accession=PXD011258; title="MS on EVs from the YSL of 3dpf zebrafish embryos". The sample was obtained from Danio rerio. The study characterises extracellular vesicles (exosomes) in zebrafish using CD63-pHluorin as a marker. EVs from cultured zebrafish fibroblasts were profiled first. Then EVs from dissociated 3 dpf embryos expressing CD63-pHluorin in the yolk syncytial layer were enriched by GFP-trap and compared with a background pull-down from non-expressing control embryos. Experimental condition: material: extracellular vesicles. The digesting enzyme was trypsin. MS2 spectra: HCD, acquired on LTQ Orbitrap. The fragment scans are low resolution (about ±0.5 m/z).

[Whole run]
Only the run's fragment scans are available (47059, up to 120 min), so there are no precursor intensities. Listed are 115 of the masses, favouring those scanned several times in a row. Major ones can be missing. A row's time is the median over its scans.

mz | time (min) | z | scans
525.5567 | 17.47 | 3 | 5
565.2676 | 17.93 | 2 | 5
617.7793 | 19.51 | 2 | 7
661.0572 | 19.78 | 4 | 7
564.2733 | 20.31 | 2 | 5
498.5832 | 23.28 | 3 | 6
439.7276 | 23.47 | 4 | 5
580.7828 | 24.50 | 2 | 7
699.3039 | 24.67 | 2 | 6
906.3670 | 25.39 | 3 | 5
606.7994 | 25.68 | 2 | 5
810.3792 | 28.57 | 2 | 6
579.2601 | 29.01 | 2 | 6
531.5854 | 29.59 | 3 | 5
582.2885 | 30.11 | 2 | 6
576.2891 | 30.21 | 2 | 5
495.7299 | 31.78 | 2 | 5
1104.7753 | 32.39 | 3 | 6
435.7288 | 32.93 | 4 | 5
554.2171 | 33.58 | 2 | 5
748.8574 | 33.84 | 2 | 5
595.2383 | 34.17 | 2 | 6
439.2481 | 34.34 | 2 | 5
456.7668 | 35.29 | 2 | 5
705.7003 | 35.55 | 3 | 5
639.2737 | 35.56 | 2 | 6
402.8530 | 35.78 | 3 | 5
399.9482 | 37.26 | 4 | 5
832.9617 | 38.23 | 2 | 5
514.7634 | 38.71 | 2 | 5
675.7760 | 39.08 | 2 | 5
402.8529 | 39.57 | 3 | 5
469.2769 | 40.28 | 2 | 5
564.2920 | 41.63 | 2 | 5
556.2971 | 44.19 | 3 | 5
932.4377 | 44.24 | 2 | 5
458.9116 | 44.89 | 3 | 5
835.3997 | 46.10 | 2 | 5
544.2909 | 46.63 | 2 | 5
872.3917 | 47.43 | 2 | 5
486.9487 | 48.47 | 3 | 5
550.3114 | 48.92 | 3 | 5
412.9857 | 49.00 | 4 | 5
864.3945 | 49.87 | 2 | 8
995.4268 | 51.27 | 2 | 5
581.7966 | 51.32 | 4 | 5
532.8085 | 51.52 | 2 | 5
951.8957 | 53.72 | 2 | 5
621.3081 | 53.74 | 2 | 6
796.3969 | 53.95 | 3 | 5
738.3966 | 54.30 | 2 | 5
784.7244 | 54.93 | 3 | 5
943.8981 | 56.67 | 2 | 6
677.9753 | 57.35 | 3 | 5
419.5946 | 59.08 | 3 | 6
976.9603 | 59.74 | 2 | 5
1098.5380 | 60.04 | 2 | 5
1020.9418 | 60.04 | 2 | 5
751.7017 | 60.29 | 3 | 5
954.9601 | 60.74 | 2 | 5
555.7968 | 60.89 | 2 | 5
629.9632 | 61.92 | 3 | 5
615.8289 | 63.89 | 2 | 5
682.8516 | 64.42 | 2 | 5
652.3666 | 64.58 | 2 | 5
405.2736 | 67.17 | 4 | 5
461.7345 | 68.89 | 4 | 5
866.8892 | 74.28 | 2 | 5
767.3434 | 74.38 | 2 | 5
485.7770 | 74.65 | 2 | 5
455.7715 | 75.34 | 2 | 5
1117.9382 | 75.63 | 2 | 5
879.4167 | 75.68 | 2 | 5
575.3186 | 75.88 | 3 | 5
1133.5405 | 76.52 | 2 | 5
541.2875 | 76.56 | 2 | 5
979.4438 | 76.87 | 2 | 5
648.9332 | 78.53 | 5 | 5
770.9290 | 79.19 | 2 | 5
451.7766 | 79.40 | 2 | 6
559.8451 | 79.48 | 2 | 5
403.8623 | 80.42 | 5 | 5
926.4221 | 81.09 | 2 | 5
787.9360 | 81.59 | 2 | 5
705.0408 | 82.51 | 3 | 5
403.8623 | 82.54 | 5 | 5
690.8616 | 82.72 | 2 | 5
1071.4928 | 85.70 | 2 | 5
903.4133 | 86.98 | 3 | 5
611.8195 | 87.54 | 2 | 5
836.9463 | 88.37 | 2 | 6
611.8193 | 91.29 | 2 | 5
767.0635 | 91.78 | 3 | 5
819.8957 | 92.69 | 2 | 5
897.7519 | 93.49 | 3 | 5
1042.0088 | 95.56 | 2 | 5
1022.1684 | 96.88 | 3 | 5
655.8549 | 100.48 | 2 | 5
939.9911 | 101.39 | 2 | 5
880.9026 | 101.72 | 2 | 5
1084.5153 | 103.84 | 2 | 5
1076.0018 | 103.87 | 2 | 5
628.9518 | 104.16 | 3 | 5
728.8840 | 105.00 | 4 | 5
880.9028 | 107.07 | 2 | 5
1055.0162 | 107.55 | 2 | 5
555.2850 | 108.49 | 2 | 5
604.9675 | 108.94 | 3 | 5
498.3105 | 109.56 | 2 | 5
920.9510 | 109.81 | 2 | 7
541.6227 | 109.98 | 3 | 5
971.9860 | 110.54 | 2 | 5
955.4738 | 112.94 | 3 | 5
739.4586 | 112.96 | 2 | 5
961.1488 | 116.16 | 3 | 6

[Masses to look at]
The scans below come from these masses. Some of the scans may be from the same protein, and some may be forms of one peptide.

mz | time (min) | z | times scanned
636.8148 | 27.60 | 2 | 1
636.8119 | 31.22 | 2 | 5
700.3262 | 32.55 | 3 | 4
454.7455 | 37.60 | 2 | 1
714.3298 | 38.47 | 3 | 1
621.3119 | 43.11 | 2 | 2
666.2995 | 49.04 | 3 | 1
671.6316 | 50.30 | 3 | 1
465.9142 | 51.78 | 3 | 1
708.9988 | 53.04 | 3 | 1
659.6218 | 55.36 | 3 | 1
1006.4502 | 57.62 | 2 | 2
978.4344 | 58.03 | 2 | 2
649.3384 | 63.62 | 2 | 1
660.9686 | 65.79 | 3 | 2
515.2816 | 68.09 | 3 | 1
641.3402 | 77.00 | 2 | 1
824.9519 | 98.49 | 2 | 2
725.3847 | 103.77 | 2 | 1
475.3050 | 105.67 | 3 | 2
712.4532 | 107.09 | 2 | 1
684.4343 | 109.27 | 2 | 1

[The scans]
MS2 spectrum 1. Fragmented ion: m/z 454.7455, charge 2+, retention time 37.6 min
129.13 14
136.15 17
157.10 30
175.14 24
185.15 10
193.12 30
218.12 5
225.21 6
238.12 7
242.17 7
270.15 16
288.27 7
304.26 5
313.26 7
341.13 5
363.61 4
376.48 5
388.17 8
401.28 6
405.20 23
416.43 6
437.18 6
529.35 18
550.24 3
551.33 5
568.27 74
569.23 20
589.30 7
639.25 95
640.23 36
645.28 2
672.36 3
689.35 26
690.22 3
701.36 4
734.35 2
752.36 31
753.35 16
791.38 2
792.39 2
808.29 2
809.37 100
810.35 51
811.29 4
Interpreted peaks: 809.37: y(7), 639.25: y(5), 568.27: y(4), 810.35: y(7) 13C, 640.23: y(5) 13C, 752.36: y(6), 157.10: b(2), 175.14: y(1), 405.20: y(3), 569.23: y(4) 13C, 136.15: imm Y, 753.35: y(6) 13C, 270.15: b(3), 129.13: a(2), 388.17: y(3)-NH3, 242.17: a(3), 313.26: a(4), 304.26: y(2), 341.13: b(4), 550.24: y(4)-H2O, 791.38: y(7)-H2O
Ranked matches:
- VGLAYTER: 99%
Source protein: Vitellogenin 1 (vtg1, Q1LWN2)

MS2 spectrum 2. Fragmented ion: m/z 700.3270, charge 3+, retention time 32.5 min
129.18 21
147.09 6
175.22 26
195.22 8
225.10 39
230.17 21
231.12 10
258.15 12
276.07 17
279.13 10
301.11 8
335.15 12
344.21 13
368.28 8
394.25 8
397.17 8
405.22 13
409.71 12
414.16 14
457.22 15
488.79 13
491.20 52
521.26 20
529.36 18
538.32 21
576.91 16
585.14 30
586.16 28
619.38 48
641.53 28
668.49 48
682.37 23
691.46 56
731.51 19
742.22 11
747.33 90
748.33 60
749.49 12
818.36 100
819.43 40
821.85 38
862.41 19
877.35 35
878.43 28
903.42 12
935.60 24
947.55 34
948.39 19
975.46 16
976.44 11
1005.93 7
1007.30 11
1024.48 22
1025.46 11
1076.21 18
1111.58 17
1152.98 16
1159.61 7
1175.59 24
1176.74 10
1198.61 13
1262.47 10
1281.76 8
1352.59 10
Interpreted peaks: 818.36: y(8), 747.33: y(7), 491.20: y(4), 619.38: y(5), 819.43: y(8) 13C, 877.35: b(7), 947.55: y(9), 641.53: b(10)^2+, 175.22: y(1), 935.60: y(16)^2+, 1024.48: b(8), 230.17: b(2), 538.32: y(10)^2+, 948.39: y(9) 13C, 862.41: y(15)-H2O^2+, 529.36: y(10)-H2O^2+, 576.91: b(9)^2+, 335.15: y(2), 409.71: y(8)^2+, 1025.46: b(8) 13C, 1352.59: b(11)
Ranked matches:
- KTQNIYEM[+15.9949]QEAGAQGVC[+57.0215]R: 99%
Source protein: Vitellogenin 1 (vtg1, Q1LWN2)

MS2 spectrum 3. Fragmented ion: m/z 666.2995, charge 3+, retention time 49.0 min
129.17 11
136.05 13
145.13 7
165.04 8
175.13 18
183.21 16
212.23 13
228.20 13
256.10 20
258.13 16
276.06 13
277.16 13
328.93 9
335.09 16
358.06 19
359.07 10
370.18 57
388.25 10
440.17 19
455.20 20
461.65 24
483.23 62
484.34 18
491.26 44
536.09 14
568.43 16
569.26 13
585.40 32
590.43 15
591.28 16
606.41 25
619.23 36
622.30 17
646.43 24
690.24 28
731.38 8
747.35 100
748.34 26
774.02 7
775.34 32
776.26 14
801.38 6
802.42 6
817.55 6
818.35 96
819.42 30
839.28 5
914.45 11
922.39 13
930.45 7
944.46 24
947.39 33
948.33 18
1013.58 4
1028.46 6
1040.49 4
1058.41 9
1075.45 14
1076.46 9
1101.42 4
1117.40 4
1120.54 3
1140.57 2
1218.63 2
Compared with scan 2, this peptide measures about 102.08 Da lighter. Recurring here: that scan's y(1), y(2), y(4), y(5), y(7), y(8) and y(9). Moved by the same mass, divided by the ion's charge: scan 2's b(7) to 775.34 (b(6) here), b(8) to 922.39 (b(7) here), b(10)^2+ to 590.43 (b(9)^2+ here).
Interpreted peaks: 747.35: y(7), 818.35: y(8), 483.23: b(4), 370.18: b(3), 491.26: y(4), 619.23: y(5), 947.39: y(9), 775.34: b(6), 819.42: y(8) 13C, 690.24: y(6), 748.34: y(7) 13C, 461.65: b(7)^2+, 646.43: b(5), 256.10: b(2), 455.20: a(4), 175.13: y(1), 948.33: y(9) 13C, 484.34: b(4) 13C, 335.09: y(2), 590.43: b(9)^2+, 1075.45: y(10), 776.26: b(6) 13C, 922.39: b(7), 136.05: imm Y, 228.20: a(2), 1058.41: y(10)-NH3, 1076.46: y(10) 13C, 930.45: y(9)-NH3, 801.38: y(8)-NH3
Ranked matches:
- [+26.0157]-TQNIYEM[+15.9949]QEAGAQGVC[+57.0215]R: 85%
Source protein: Vitellogenin 1 (vtg1, Q1LWN2)

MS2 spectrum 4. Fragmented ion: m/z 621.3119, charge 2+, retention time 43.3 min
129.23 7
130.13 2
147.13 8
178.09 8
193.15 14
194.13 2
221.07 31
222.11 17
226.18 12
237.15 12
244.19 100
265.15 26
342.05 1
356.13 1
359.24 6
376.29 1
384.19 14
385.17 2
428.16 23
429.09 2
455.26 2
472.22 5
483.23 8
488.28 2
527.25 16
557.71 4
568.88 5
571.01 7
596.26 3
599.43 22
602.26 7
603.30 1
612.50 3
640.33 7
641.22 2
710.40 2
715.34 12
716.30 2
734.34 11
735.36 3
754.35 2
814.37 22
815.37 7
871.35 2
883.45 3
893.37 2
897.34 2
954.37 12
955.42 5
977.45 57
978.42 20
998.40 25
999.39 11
Interpreted peaks: 244.19: y(2), 977.45: y(8), 265.15: b(2), 998.40: b(8), 428.16: b(3), 814.37: y(7), 978.42: y(8) 13C, 527.25: b(4), 715.34: y(6), 226.18: y(2)-H2O, 237.15: a(2), 999.39: b(8) 13C, 147.13: y(1), 129.23: y(1)-H2O, 602.26: y(5), 815.37: y(7) 13C, 640.33: b(5), 359.24: y(3), 557.71: y(9)^2+, 883.45: b(7), 716.30: y(6) 13C, 754.35: b(6), 429.09: b(3) 13C, 488.28: y(4), 641.22: b(5) 13C, 603.30: y(5) 13C
Ranked matches:
- [+26.0157]-THYVINEDPK: 85%
Source protein: Vitellogenin 1 (vtg1, Q1LWN2)

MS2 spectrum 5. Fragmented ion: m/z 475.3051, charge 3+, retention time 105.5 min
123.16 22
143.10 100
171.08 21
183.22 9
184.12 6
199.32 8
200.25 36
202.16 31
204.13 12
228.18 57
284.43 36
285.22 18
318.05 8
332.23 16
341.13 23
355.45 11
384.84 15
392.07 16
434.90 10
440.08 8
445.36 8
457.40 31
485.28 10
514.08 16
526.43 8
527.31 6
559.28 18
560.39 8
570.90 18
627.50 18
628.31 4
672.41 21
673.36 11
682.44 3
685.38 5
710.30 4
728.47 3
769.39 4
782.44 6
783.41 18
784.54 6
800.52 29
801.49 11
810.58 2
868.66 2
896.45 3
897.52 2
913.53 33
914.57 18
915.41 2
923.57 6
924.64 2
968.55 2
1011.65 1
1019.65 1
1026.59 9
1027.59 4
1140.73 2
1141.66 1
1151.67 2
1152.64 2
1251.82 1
Interpreted peaks: 143.10: a(2), 913.53: y(7), 457.40: y(7)^2+, 800.52: y(6), 171.08: b(2), 672.41: y(5), 783.41: y(6)-NH3, 559.28: y(4), 914.57: y(7) 13C, 570.90: y(9)^2+, 627.50: y(10)^2+, 514.08: y(8)^2+, 332.23: y(2), 204.13: y(1), 673.36: y(5) 13C, 801.49: y(6) 13C, 1026.59: y(8), 445.36: y(3), 560.39: y(4) 13C, 784.54: y(6)-NH3 13C, 1027.59: y(8) 13C, 896.45: y(7)-NH3, 1140.73: y(9), 1141.66: y(9) 13C
Ranked matches:
- GILNILQLNLKK[+57.0215]: 60%
- GILNILQLNLK[+57.0215]K: 10%
Too few site-determining ions to place the modification firmly.
Source protein: Vitellogenin 1 (vtg1, Q1LWN2), if the peptide is right

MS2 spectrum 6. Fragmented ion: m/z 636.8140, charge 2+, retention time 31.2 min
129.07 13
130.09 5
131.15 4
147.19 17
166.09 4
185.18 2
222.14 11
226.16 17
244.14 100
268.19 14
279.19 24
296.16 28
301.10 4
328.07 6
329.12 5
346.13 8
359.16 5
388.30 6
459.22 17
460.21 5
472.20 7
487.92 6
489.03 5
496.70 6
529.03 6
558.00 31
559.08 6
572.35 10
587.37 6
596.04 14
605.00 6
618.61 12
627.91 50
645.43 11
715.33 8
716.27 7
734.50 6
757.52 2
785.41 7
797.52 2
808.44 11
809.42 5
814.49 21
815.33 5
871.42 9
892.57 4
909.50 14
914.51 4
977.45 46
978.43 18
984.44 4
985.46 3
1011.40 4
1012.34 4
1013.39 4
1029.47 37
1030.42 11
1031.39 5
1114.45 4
Compared with scan 4, this peptide measures about 31.00 Da heavier. Recurring here: scan 4's y(1), y(2), y(3), y(6), y(7) and y(8). Shifted by that mass: that scan's b(2) to 296.16, b(3) to 459.22, b(6) to 785.41, b(7) to 914.51, b(8) to 1029.47.
Interpreted peaks: 244.14: y(2), 627.91: precursor-H2O^2+, 977.45: y(8), 1029.47: b(8), 296.16: b(2), 814.49: y(7), 978.43: y(8) 13C, 226.16: y(2)-H2O, 147.19: y(1), 459.22: b(3), 268.19: a(2), 129.07: y(1)-H2O, 1030.42: b(8) 13C, 715.33: y(6), 785.41: b(6), 460.21: b(3) 13C, 359.16: y(3), 815.33: y(7) 13C, 914.51: b(7), 1011.40: b(8)-H2O
Ranked matches:
- TH[+57.0215]YVINEDPK: 65%
- [+57.0215]-THYVINEDPK: 20%
Too few site-determining ions to place the modification firmly.
Source protein: Vitellogenin 1 (vtg1, Q1LWN2)

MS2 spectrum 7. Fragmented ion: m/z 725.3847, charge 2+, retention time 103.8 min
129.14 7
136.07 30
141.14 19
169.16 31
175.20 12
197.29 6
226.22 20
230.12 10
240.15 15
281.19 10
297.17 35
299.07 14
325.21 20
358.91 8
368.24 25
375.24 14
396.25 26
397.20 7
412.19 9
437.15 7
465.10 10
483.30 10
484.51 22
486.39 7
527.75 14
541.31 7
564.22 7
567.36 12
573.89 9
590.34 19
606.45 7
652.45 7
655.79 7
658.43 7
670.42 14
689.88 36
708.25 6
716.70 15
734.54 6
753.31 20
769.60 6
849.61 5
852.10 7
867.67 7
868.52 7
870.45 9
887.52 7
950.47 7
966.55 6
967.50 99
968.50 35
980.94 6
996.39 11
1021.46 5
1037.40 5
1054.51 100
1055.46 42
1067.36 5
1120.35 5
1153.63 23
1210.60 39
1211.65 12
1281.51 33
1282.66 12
Interpreted peaks: 1054.51: y(9), 967.50: y(8), 1055.46: y(9) 13C, 1210.60: y(11), 689.88: y(13)^2+, 968.50: y(8) 13C, 297.17: b(4), 1281.51: y(12), 169.16: b(2), 396.25: b(5), 368.24: a(5), 1153.63: y(10), 484.51: y(8)^2+, 141.14: a(2), 716.70: precursor-H2O^2+, 240.15: b(3), 670.42: y(5), 527.75: y(9)^2+, 1211.65: y(11) 13C, 175.20: y(1), 1282.66: y(12) 13C, 483.30: b(6), 870.45: y(7), 950.47: y(8)-NH3, 397.20: b(5) 13C, 652.45: y(5)-H2O, 769.60: y(6)
Ranked matches:
- APAGVSPTVMNLHR: 99%
Source protein: Vitellogenin 1 (vtg1, Q1LWN2)

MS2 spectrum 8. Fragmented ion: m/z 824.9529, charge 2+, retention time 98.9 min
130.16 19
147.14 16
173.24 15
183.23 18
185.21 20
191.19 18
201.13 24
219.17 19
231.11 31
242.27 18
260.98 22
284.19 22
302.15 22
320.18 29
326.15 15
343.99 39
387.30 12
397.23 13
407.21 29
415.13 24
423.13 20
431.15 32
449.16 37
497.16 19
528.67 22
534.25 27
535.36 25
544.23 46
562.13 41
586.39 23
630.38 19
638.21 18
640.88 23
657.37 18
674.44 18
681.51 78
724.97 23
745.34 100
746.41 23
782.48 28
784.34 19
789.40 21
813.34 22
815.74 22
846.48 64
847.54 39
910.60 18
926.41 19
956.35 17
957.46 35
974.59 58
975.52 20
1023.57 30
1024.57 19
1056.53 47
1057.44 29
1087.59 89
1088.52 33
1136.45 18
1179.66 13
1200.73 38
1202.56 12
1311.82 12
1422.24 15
Interpreted peaks: 745.34: y(6), 1087.59: y(9), 846.48: y(7), 974.59: y(8), 544.23: b(5)-H2O or y(9)^2+, 562.13: b(5), 847.54: y(7) 13C, 1200.73: y(10), 449.16: b(4), 957.46: y(8)-NH3, 1088.52: y(9) 13C, 431.15: b(4)-H2O, 407.21: y(3), 320.18: b(3), 534.25: a(5), 201.13: b(2)-H2O, 746.41: y(6) 13C, 302.15: b(3)-H2O, 975.52: y(8) 13C, 630.38: y(5)-H2O, 130.16: y(1)-NH3, 219.17: b(2), 657.37: b(6)-H2O, 191.19: a(2), 147.14: y(1)
Ranked matches:
- FATEILQTPIQLM[+15.9949]K: 50%
- FATEILQTPLQLM[+15.9949]K: 50%
The I/L forms fit the peaks equally well.
Source protein: Vitellogenin 1 (vtg1, Q1LWN2)

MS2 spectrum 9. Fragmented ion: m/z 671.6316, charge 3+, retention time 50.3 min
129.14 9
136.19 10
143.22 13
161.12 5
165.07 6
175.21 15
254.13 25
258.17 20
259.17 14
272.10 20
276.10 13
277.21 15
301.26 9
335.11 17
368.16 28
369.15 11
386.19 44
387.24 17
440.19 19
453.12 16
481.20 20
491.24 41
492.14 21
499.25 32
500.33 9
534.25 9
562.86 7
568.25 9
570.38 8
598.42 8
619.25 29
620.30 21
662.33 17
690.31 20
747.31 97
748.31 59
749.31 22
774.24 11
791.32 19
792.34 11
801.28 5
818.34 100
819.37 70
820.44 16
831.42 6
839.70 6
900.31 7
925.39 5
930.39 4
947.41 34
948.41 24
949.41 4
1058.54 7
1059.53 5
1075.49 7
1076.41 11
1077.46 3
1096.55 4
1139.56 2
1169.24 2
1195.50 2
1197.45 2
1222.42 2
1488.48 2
Compared with scan 3, this peptide measures about 16.00 Da heavier. Shared peaks include scan 3's y(2), y(4), y(5), y(6), y(7), y(8), y(9) and y(10). Shifted by that mass: scan 3's b(2) to 272.10, b(3) to 386.19, b(4) to 499.25, b(5) to 662.33, b(6) to 791.32.
Interpreted peaks: 818.34: y(8), 747.31: y(7), 748.31: y(7) 13C, 386.19: b(3), 491.24: y(4), 947.41: y(9), 499.25: b(4), 619.25: y(5), 368.16: b(3)-H2O, 254.13: b(2)-H2O, 948.41: y(9) 13C, 690.31: y(6), 481.20: b(4)-H2O, 272.10: b(2), 791.32: b(6), 335.11: y(2), 662.33: b(5), 175.21: y(1), 774.24: b(6)-NH3, 792.34: b(6) 13C, 136.19: imm Y, 500.33: b(4) 13C, 598.42: b(9)^2+, 1058.54: y(10)-NH3, 1075.49: y(10), 839.70: b(15)^2+, 801.28: y(8)-NH3, 1059.53: y(10)-NH3 13C, 930.39: y(9)-NH3, 1222.42: y(11), 1195.50: b(9)
Ranked matches:
- [+42.0106]-TQNIYEM[+15.9949]QEAGAQGVC[+57.0215]R: 85%
Source protein: Vitellogenin 1 (vtg1, Q1LWN2)

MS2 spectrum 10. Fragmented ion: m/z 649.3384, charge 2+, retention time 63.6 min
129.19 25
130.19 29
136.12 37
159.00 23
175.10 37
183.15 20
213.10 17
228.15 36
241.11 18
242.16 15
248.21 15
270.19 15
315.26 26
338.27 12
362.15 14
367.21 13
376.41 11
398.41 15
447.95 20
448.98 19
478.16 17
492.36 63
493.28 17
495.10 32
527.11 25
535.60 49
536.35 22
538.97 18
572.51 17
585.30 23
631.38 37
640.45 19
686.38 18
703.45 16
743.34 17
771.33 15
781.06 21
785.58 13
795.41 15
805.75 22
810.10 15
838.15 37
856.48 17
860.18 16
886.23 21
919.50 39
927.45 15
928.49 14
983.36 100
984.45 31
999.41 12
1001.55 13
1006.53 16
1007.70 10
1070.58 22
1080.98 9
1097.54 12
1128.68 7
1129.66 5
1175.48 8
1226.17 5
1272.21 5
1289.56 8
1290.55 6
Interpreted peaks: 983.36: y(8), 492.36: y(8)^2+, 535.60: y(9)^2+, 175.10: y(1), 228.15: b(3), 984.45: y(8) 13C, 315.26: b(4), 129.19: b(2), 585.30: y(10)^2+, 1070.58: y(9), 886.23: y(7), 640.45: precursor-H2O^2+, 686.38: y(5), 856.48: b(9)-NH3, 785.58: y(6)
Ranked matches:
- AGVSPTVM[+15.9949]NLHR: 99%
Source protein: Vitellogenin 1 (vtg1, Q1LWN2)

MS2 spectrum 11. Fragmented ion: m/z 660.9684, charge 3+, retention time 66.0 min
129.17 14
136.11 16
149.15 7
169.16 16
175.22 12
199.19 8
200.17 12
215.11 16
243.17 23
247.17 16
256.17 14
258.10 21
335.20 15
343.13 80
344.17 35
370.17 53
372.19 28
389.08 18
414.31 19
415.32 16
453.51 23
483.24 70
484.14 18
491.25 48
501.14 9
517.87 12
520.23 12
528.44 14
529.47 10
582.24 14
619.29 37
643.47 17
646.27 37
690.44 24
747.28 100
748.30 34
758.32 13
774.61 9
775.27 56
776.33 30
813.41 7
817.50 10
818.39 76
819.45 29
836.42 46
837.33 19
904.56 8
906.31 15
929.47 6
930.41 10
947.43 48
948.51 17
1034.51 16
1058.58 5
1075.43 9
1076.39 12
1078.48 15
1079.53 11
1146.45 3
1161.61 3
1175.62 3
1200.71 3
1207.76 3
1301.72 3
Compared with scan 3, the neutral mass is about 15.99 Da lighter. The peaks in common include scan 3's y(2), y(4), y(5), y(6), y(7), y(8), y(9) and y(10). Moved by the same mass, divided by the ion's charge: scan 3's b(7) to 906.31, b(9)^2+ to 582.24.
Interpreted peaks: 747.28: y(7), 818.39: y(8), 483.24: b(4), 775.27: b(6), 370.17: b(3), 491.25: y(4), 947.43: y(9), 619.29: y(5), 646.27: b(5) or b(11)^2+, 748.30: y(7) 13C, 776.33: b(6) 13C, 819.45: y(8) 13C, 690.44: y(6), 484.14: b(4) 13C, 948.51: y(9) 13C, 136.11: imm Y, 1034.51: b(8), 906.31: b(7), 335.20: y(2), 582.24: b(9)^2+, 256.17: b(2), 758.32: b(6)-NH3, 517.87: b(8)^2+, 175.22: y(1), 930.41: y(9)-NH3, 774.61: b(14)^2+, 1075.43: y(10), 929.47: y(9)-H2O, 1058.58: y(10)-NH3, 1146.45: b(9)-NH3
Ranked matches:
- [+26.0157]-TQNIYEMQEAGAQGVC[+57.0215]R: 85%
Source protein: Vitellogenin 1 (vtg1, Q1LWN2)

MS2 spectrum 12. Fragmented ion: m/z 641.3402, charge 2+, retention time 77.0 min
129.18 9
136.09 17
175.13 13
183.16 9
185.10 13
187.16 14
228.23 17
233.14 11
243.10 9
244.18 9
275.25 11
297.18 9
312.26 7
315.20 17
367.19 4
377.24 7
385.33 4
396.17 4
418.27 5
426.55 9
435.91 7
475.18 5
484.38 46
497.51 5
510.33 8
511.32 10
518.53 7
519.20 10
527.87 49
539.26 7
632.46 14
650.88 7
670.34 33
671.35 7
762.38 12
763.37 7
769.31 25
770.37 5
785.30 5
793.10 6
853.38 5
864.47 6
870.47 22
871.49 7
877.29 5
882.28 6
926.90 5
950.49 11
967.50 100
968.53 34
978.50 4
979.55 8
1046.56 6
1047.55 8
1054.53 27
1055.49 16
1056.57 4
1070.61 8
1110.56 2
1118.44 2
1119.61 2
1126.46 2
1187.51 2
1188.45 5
Relative to scan 10, the neutral mass is about 16.00 Da lighter. Recurring here: that scan's b(2), b(3), b(4) and y(1). Moved by the same mass, divided by the ion's charge: scan 10's y(5) to 670.34, y(6) to 769.31, y(7) to 870.47, y(8) to 967.50, y(8)^2+ to 484.38.
Interpreted peaks: 967.50: y(8), 527.87: y(9)^2+, 484.38: y(8)^2+, 968.53: y(8) 13C, 670.34: y(5), 1054.53: y(9), 769.31: y(6), 870.47: y(7), 315.20: b(4), 228.23: b(3), 1055.49: y(9) 13C, 632.46: precursor-H2O^2+, 175.13: y(1), 950.49: y(8)-NH3, 297.18: b(4)-H2O, 129.18: b(2), 671.35: y(5) 13C, 539.26: y(4), 312.26: y(2), 435.91: y(7)^2+, 871.49: y(7) 13C, 770.37: y(6) 13C, 853.38: y(7)-NH3, 385.33: y(6)^2+
Ranked matches:
- AGVSPTVMNLHR: 99%
Source protein: Vitellogenin 1 (vtg1, Q1LWN2)

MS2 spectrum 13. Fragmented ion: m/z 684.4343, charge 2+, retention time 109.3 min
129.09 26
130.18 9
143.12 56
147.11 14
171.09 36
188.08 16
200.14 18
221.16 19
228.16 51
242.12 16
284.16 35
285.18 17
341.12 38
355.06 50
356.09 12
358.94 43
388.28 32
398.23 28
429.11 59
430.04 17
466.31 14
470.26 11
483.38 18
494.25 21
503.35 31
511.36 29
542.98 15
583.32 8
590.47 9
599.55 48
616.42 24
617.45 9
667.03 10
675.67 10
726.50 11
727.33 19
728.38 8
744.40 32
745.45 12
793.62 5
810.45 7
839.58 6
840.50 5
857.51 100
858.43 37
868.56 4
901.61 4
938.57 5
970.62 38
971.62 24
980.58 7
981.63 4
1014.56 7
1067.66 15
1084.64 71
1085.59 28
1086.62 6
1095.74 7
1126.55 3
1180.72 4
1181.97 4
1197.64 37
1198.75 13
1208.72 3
Interpreted peaks: 857.51: y(7), 1084.64: y(9), 429.11: y(7)^2+, 143.12: a(2), 599.55: y(10)^2+, 970.62: y(8), 858.43: y(7) 13C, 1197.64: y(10), 171.09: b(2), 284.16: b(3), 388.28: y(3), 744.40: y(6), 503.35: y(4), 511.36: b(5), 1085.59: y(9) 13C, 398.23: b(4), 129.09: y(1)-H2O, 616.42: y(5), 971.62: y(8) 13C, 494.25: b(5)-NH3, 727.33: y(6)-NH3, 483.38: a(5), 542.98: y(9)^2+, 1067.66: y(9)-NH3, 147.11: y(1), 1198.75: y(10) 13C, 745.45: y(6) 13C, 675.67: precursor-H2O^2+, 617.45: y(5) 13C, 728.38: y(6)-NH3 13C, 980.58: b(9), 839.58: y(7)-H2O, 1180.72: y(10)-NH3, 981.63: b(9) 13C
Ranked matches:
- GILNILQLN[+0.9840]LKK: 99%
Source protein: Vitellogenin 1 (vtg1, Q1LWN2)

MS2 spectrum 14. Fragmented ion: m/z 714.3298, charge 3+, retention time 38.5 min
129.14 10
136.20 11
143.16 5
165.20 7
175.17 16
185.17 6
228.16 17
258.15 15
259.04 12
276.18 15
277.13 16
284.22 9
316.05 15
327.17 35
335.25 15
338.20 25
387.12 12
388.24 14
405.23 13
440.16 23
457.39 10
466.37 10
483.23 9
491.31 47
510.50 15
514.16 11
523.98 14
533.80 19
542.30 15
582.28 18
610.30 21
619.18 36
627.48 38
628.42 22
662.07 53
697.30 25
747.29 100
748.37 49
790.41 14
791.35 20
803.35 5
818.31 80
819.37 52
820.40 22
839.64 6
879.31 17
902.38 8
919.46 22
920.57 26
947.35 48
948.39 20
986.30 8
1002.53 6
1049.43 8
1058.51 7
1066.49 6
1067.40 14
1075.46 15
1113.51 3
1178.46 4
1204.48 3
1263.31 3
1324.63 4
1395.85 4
Interpreted peaks: 747.29: y(7), 818.31: y(8), 662.07: b(10)^2+, 819.37: y(8) 13C, 748.37: y(7) 13C, 947.35: y(9), 491.31: y(4), 627.48: b(5), 619.18: y(5), 919.46: b(7), 610.30: b(5)-NH3, 948.39: y(9) 13C, 533.80: b(8)^2+, 175.17: y(1), 335.25: y(2), 1075.46: y(10), 790.41: b(6), 514.16: b(4), 136.20: imm Y, 1049.43: b(8)-NH3, 986.30: y(17)^2+, 902.38: b(7)-NH3, 1058.51: y(10)-NH3, 1066.49: b(8), 143.16: a(1), 1204.48: y(11)-H2O
Ranked matches:
- [+42.0106]-KTQNIYEM[+15.9949]QEAGAQGVC[+57.0215]R: 35%
Source protein: Vitellogenin 1 (vtg1, Q1LWN2), if the peptide is right

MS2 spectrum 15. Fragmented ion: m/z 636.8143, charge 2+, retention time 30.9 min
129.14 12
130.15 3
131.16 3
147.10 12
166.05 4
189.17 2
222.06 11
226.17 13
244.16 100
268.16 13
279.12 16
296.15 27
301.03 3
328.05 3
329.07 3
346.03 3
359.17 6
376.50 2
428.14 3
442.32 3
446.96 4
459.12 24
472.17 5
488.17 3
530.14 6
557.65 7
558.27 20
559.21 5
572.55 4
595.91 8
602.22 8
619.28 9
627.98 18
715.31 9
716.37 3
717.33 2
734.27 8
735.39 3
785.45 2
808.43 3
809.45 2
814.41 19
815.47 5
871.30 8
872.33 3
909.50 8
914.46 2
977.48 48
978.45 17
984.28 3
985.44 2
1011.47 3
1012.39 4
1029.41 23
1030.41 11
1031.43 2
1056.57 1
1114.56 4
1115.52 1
Compared with scan 4, the neutral mass is about 31.00 Da heavier. Shared peaks include that scan's y(1), y(2), y(3), y(4), y(5), y(6), y(7) and y(8). Moved by the same mass: scan 4's b(2) to 296.15, b(3) to 459.12, b(4) to 558.27, b(6) to 785.45, b(7) to 914.46.
Interpreted peaks: 244.16: y(2), 977.48: y(8), 296.15: b(2), 459.12: b(3), 1029.41: b(8), 558.27: b(4), 814.41: y(7), 627.98: precursor-H2O^2+, 978.45: y(8) 13C, 279.12: b(2)-NH3, 226.17: y(2)-H2O, 268.16: a(2), 129.14: y(1)-H2O, 147.10: y(1), 1030.41: b(8) 13C, 715.31: y(6), 602.22: y(5), 359.17: y(3), 559.21: b(4) 13C, 815.47: y(7) 13C, 1012.39: b(8)-NH3, 1114.56: y(9), 131.16: a(1), 488.17: y(4), 716.37: y(6) 13C, 1011.47: b(8)-H2O, 914.46: b(7), 785.45: b(6), 1115.52: y(9) 13C
Ranked matches:
- [+57.0215]-THYVINEDPK: 65%
- TH[+57.0215]YVINEDPK: 15%
Too few site-determining ions to place the modification firmly.
Source protein: Vitellogenin 1 (vtg1, Q1LWN2), if the peptide is right

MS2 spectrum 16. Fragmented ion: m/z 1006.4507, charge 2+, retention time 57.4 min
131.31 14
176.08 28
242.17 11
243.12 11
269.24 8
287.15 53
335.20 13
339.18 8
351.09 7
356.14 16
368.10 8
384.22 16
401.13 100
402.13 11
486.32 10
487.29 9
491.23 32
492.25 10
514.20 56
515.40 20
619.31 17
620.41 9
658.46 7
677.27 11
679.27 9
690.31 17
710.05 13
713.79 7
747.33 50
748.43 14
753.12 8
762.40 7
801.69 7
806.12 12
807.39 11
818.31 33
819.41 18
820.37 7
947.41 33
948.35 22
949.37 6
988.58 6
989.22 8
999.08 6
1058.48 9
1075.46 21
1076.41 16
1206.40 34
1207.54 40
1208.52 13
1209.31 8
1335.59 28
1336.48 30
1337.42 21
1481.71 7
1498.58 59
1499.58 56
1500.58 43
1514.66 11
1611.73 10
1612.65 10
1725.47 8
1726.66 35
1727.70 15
Against scan 11, this peptide measures about 31.00 Da heavier. Shared peaks include that scan's y(2), y(4), y(5), y(6), y(7), y(8), y(9) and y(10). Shifted by that mass: that scan's b(2) to 287.15, b(3) to 401.13, b(4) to 514.20.
Interpreted peaks: 401.13: b(3), 1498.58: y(13), 1499.58: y(13) 13C, 514.20: b(4), 287.15: b(2), 747.33: y(7), 1206.40: y(11), 818.31: y(8), 947.41: y(9), 491.23: y(4), 1336.48: y(12) 13C, 1335.59: y(12), 948.35: y(9) 13C, 1075.46: y(10), 819.41: y(8) 13C, 619.31: y(5), 690.31: y(6), 1076.41: y(10) 13C, 384.22: b(3)-NH3, 748.43: y(7) 13C, 335.20: y(2), 402.13: b(3) 13C, 677.27: b(5), 1611.73: y(14), 1612.65: y(14) 13C, 486.32: a(4), 492.25: y(4) 13C, 620.41: y(5) 13C, 1058.48: y(10)-NH3, 269.24: b(2)-H2O, 1481.71: y(13)-NH3
Ranked matches:
- [+57.0215]-TQNIYEMQEAGAQGVC[+57.0215]R: 75%
Source protein: Vitellogenin 1 (vtg1, Q1LWN2), if the peptide is right

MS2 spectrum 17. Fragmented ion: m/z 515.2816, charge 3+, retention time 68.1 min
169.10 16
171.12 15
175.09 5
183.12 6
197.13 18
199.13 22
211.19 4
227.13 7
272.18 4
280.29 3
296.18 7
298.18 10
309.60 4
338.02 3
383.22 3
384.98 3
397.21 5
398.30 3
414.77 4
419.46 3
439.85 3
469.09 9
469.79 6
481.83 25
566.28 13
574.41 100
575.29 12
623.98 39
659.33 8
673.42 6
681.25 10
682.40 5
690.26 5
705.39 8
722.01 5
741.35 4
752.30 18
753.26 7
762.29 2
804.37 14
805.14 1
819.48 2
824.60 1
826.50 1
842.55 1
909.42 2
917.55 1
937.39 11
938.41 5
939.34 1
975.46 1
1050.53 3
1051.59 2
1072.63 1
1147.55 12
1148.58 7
Interpreted peaks: 574.41: y(9)^2+, 623.98: y(10)^2+, 481.83: y(12)^3+, 199.13: b(2), 752.30: y(6), 171.12: a(2), 566.28: y(4), 1147.55: y(9), 937.39: y(7), 681.25: y(5), 298.18: b(3), 469.09: y(7)^2+, 753.26: y(6) 13C, 1148.58: y(9) 13C, 673.42: y(11)^2+, 175.09: y(1), 722.01: y(12)^2+, 938.41: y(7) 13C, 682.40: y(5) 13C, 397.21: b(4), 272.18: y(2), 1050.53: y(8), 1051.59: y(8) 13C
Ranked matches:
- TPVVPIK[+57.0215]ADYMPR: 90%
Source protein: Vitellogenin 1 (vtg1, Q1LWN2)

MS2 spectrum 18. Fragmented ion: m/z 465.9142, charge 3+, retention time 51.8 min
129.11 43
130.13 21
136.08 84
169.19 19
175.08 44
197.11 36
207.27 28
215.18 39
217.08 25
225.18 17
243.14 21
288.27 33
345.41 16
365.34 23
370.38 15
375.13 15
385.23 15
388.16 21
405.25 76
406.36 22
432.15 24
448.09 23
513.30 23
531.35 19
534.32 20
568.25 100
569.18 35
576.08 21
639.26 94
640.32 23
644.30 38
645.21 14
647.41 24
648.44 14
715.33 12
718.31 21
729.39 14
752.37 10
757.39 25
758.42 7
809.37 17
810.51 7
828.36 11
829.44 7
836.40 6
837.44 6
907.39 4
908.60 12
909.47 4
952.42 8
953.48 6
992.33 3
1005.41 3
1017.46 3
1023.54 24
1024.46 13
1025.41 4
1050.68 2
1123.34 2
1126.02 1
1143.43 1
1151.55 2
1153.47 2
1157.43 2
Against scan 1, the neutral mass is about 487.24 Da heavier. The peaks in common include that scan's y(1), y(4), y(5), y(6) and y(7). Moved by the same mass: scan 1's b(2) to 644.30 (b(6) here), b(3) to 757.39 (b(7) here), b(4) to 828.36 (b(8) here).
Interpreted peaks: 568.25: y(4), 639.26: y(5), 136.08: imm Y, 405.25: y(3) or y(7)^2+, 175.08: y(1), 644.30: b(6), 569.18: y(4) 13C, 217.08: a(2), 757.39: b(7), 1023.54: y(9), 640.32: y(5) 13C, 576.08: y(10)^2+, 388.16: y(3)-NH3, 809.37: y(7), 370.38: b(7)-H2O^2+, 645.21: b(6) 13C, 1024.46: y(9) 13C, 908.60: y(8), 828.36: b(8), 752.37: y(6), 758.42: b(7) 13C, 829.44: b(8) 13C, 909.47: y(8) 13C, 1005.41: y(9)-H2O, 1151.55: y(10)
Ranked matches:
- IMKDVGLAYTER: 99%
Source protein: Vitellogenin 1 (vtg1, Q1LWN2)

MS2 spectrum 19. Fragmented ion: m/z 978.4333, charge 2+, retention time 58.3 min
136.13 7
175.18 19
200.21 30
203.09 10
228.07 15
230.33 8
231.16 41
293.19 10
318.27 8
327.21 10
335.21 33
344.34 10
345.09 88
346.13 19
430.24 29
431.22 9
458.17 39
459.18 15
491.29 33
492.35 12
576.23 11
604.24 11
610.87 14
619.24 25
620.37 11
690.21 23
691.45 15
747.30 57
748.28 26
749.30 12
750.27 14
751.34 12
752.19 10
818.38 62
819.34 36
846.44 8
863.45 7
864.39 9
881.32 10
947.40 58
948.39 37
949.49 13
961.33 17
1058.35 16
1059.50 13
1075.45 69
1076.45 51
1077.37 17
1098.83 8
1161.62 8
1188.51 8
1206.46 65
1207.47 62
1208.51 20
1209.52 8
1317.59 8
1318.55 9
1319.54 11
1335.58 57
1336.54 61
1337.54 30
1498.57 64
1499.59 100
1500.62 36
Against scan 11, this peptide measures about 25.03 Da lighter. Recurring here: scan 11's y(2), y(4), y(5), y(6), y(7), y(8), y(9) and y(10). Shifted by that mass: scan 11's b(2) to 231.16, b(3) to 345.09, b(4) to 458.17, b(6) to 750.27, b(7) to 881.32.
Interpreted peaks: 345.09: b(3), 1075.45: y(10), 1206.46: y(11), 1498.57: y(13), 818.38: y(8), 1207.47: y(11) 13C, 947.40: y(9), 747.30: y(7), 1335.58: y(12), 1076.45: y(10) 13C, 231.16: b(2), 458.17: b(4), 948.39: y(9) 13C, 819.34: y(8) 13C, 491.29: y(4), 335.21: y(2), 430.24: a(4), 748.28: y(7) 13C, 619.24: y(5), 690.21: y(6), 175.18: y(1), 1058.35: y(10)-NH3, 459.18: b(4) 13C, 750.27: b(6), 1059.50: y(10)-NH3 13C, 492.35: y(4) 13C, 604.24: b(5)-NH3, 1319.54: b(12)-H2O, 620.37: y(5) 13C, 203.09: a(2), 327.21: b(3)-H2O, 881.32: b(7), 1318.55: y(12)-NH3, 864.39: b(7)-NH3, 1317.59: y(12)-H2O, 1188.51: y(11)-H2O, 318.27: y(2)-NH3, 136.13: imm Y
Ranked matches:
- TQ[+0.9840]NIYEMQEAGAQGVC[+57.0215]R: 90%
- TQN[+0.9840]IYEMQEAGAQGVC[+57.0215]R: 5%
Too few site-determining ions to place the modification firmly.
Source protein: Vitellogenin 1 (vtg1, Q1LWN2)

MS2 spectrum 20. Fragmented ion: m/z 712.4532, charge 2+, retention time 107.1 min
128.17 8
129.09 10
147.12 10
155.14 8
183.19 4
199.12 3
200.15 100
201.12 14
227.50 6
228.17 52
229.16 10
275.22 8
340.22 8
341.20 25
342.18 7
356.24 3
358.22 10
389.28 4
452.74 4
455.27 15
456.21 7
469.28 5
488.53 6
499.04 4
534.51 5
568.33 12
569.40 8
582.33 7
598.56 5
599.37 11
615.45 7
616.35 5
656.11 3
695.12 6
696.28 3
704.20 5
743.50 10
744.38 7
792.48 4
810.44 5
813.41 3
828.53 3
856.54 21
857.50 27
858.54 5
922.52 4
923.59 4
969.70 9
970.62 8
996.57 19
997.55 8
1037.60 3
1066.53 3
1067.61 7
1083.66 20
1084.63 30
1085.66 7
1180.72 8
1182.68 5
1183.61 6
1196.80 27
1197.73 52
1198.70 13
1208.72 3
Interpreted peaks: 200.15: a(2), 228.17: b(2), 1196.80: y(10), 341.20: b(3), 856.54: y(7), 1083.66: y(9), 455.27: b(4), 568.33: b(5), 599.37: y(10)^2+, 743.50: y(6), 129.09: y(1)-H2O, 147.12: y(1), 969.70: y(8), 275.22: y(2), 615.45: y(5), 792.48: b(7)-NH3, 922.52: b(8)
Ranked matches:
- [+57.0215]-GILNILQLNLKK: 70%
Source protein: Vitellogenin 1 (vtg1, Q1LWN2), if the peptide is right

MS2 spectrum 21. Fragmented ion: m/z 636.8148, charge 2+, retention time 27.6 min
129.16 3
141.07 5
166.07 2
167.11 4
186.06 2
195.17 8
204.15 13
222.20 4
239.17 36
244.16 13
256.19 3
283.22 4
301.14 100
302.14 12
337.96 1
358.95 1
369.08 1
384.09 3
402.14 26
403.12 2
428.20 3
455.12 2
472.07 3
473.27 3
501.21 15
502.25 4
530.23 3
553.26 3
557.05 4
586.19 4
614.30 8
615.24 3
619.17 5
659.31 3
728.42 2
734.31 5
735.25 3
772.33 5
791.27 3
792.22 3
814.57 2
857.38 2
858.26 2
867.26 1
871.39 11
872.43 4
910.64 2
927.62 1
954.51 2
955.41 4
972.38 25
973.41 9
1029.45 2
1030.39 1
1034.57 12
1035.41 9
Interpreted peaks: 301.14: y(2), 239.17: b(2), 402.14: b(3), 972.38: b(8), 501.21: b(4), 204.15: y(1), 1034.57: y(8), 871.39: y(7), 1035.41: y(8) 13C, 973.41: b(8) 13C, 614.30: b(5), 772.33: y(6), 283.22: y(2)-H2O, 502.25: b(4) 13C, 872.43: y(7) 13C, 955.41: b(8)-NH3, 659.31: y(5), 615.24: b(5) 13C, 384.09: b(3)-H2O, 728.42: b(6), 857.38: b(7), 186.06: y(1)-H2O, 954.51: b(8)-H2O, 403.12: b(3) 13C, 858.26: b(7) 13C
Ranked matches:
- THYVINEDPK[+57.0215]: 75%
Source protein: Vitellogenin 1 (vtg1, Q1LWN2), if the peptide is right

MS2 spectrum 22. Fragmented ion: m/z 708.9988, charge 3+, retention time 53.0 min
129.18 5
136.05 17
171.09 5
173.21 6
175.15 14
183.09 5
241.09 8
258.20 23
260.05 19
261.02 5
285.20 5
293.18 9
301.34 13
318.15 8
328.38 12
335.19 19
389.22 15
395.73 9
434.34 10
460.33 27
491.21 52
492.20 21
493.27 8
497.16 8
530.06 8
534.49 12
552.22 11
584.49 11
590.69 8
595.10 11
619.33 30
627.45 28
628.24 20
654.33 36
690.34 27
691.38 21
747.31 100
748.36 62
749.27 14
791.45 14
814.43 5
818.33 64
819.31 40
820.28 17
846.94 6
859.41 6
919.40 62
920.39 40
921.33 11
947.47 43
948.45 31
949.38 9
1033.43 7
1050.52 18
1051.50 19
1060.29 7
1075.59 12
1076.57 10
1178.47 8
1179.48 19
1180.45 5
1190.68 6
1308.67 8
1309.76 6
Relative to scan 2, the neutral mass is about 26.02 Da heavier. Shared peaks include that scan's y(1), y(2), y(4), y(5), y(7), y(8) and y(9). Moved by the same mass, divided by the ion's charge: scan 2's b(8) to 1050.52, b(10)^2+ to 654.33.
Interpreted peaks: 747.31: y(7), 818.33: y(8), 919.40: b(7), 748.36: y(7) 13C, 491.21: y(4), 947.47: y(9), 819.31: y(8) 13C, 920.39: b(7) 13C, 654.33: b(10)^2+, 948.45: y(9) 13C, 619.33: y(5), 627.45: b(5), 460.33: b(7)^2+, 690.34: y(6), 492.20: y(4) 13C, 335.19: y(2), 1050.52: b(8), 136.05: imm Y, 175.15: y(1), 1075.59: y(10), 434.34: y(3), 1076.57: y(10) 13C, 395.73: b(6)^2+, 318.15: y(2)-NH3, 497.16: b(4)-NH3, 1178.47: b(9), 1033.43: b(8)-NH3, 171.09: b(1)
Ranked matches:
- [+42.0106]-KTQNIYEMQEAGAQGVC[+57.0215]R: 70%
Source protein: Vitellogenin 1 (vtg1, Q1LWN2), if the peptide is right

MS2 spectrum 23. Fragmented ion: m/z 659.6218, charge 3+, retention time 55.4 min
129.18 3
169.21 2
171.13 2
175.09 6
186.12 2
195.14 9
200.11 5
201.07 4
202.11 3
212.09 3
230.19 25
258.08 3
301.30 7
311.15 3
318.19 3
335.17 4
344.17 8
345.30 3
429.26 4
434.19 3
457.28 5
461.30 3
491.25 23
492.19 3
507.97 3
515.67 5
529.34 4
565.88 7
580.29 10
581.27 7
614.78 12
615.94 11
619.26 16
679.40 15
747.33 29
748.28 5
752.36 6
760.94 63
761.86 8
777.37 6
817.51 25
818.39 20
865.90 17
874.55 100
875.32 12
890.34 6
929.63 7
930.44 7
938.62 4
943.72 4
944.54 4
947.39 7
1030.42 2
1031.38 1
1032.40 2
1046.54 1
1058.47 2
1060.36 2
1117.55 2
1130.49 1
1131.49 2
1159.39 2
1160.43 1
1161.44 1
Relative to scan 11, the neutral mass is about 4.04 Da lighter. Shared peaks include scan 11's y(1), y(2), y(4), y(5), y(7) and y(9). Moved by the same mass, divided by the ion's charge: scan 11's b(8) to 1030.42, b(8)^2+ to 515.67, b(9)^2+ to 580.29.
Interpreted peaks: 874.55: y(15)^2+, 760.94: y(13)^2+, 747.33: y(7), 817.51: y(14)^2+, 230.19: b(2), 491.25: y(4), 619.26: y(5), 679.40: y(12)^2+, 580.29: b(9)^2+, 344.17: b(3), 947.39: y(9), 175.09: y(1), 748.28: y(7) 13C, 457.28: b(4), 515.67: b(8)^2+, 938.62: y(16)^2+, 429.26: a(4), 335.17: y(2), 492.19: y(4) 13C, 434.19: y(3), 212.09: b(2)-H2O, 318.19: y(2)-NH3, 1030.42: b(8), 1159.39: b(9), 1031.38: b(8) 13C, 1160.43: b(9) 13C
Ranked matches:
- TQNIYEMQEAGAQGVC[+57.0215]R with a sodium ion in place of a proton (+21.982 Da) (unlocalised): 90%
Source protein: Vitellogenin 1 (vtg1, Q1LWN2)

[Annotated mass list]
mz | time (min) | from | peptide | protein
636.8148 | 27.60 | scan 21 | THYVINEDPK[+57.0215] (uncertain) | vtg1, if the peptide is right
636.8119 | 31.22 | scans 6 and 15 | [+57.0215]-THYVINEDPK (uncertain) | vtg1, if the peptide is right
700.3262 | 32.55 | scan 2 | KTQNIYEM[+15.9949]QEAGAQGVC[+57.0215]R | vtg1
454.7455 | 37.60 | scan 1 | VGLAYTER | vtg1
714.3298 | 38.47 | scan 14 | [+42.0106]-KTQNIYEM[+15.9949]QEAGAQGVC[+57.0215]R (only a guess) | vtg1, if the peptide is right
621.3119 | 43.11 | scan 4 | [+26.0157]-THYVINEDPK | vtg1
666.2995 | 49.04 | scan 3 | [+26.0157]-TQNIYEM[+15.9949]QEAGAQGVC[+57.0215]R | vtg1
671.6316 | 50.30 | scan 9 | [+42.0106]-TQNIYEM[+15.9949]QEAGAQGVC[+57.0215]R | vtg1
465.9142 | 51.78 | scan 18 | IMKDVGLAYTER | vtg1
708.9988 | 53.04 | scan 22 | [+42.0106]-KTQNIYEMQEAGAQGVC[+57.0215]R (uncertain) | vtg1, if the peptide is right
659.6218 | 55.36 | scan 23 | TQNIYEMQEAGAQGVC[+57.0215]R with a sodium ion in place of a proton (+21.982 Da) (unlocalised) | vtg1
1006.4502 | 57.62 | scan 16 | [+57.0215]-TQNIYEMQEAGAQGVC[+57.0215]R (uncertain) | vtg1, if the peptide is right
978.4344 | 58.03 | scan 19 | TQ[+0.9840]NIYEMQEAGAQGVC[+57.0215]R (site uncertain) | vtg1
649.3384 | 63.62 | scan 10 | AGVSPTVM[+15.9949]NLHR | vtg1
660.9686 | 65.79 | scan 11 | [+26.0157]-TQNIYEMQEAGAQGVC[+57.0215]R | vtg1
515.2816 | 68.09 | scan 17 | TPVVPIK[+57.0215]ADYMPR | vtg1
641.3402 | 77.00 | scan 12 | AGVSPTVMNLHR | vtg1
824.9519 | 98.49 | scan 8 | FATEILQTPIQLM[+15.9949]K (I or L uncertain) | vtg1
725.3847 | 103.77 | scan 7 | APAGVSPTVMNLHR | vtg1
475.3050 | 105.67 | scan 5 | GILNILQLNLKK[+57.0215] (uncertain) | vtg1, if the peptide is right
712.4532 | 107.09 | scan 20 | [+57.0215]-GILNILQLNLKK (uncertain) | vtg1, if the peptide is right
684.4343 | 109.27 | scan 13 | GILNILQLN[+0.9840]LKK | vtg1

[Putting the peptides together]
- Scans 1, 2, 3, 4, 6, 7, 8, 9, 10, 11, 12, 13, 17, 18, 19 and 23: 10 peptides of Vitellogenin 1 (vtg1, Q1LWN2). These scans cover residues 121-173, 192-203, 270-282 and 289-302 of its 1362 residues. Scans 5, 14, 15, 16, 20, 21 and 22 may belong here too.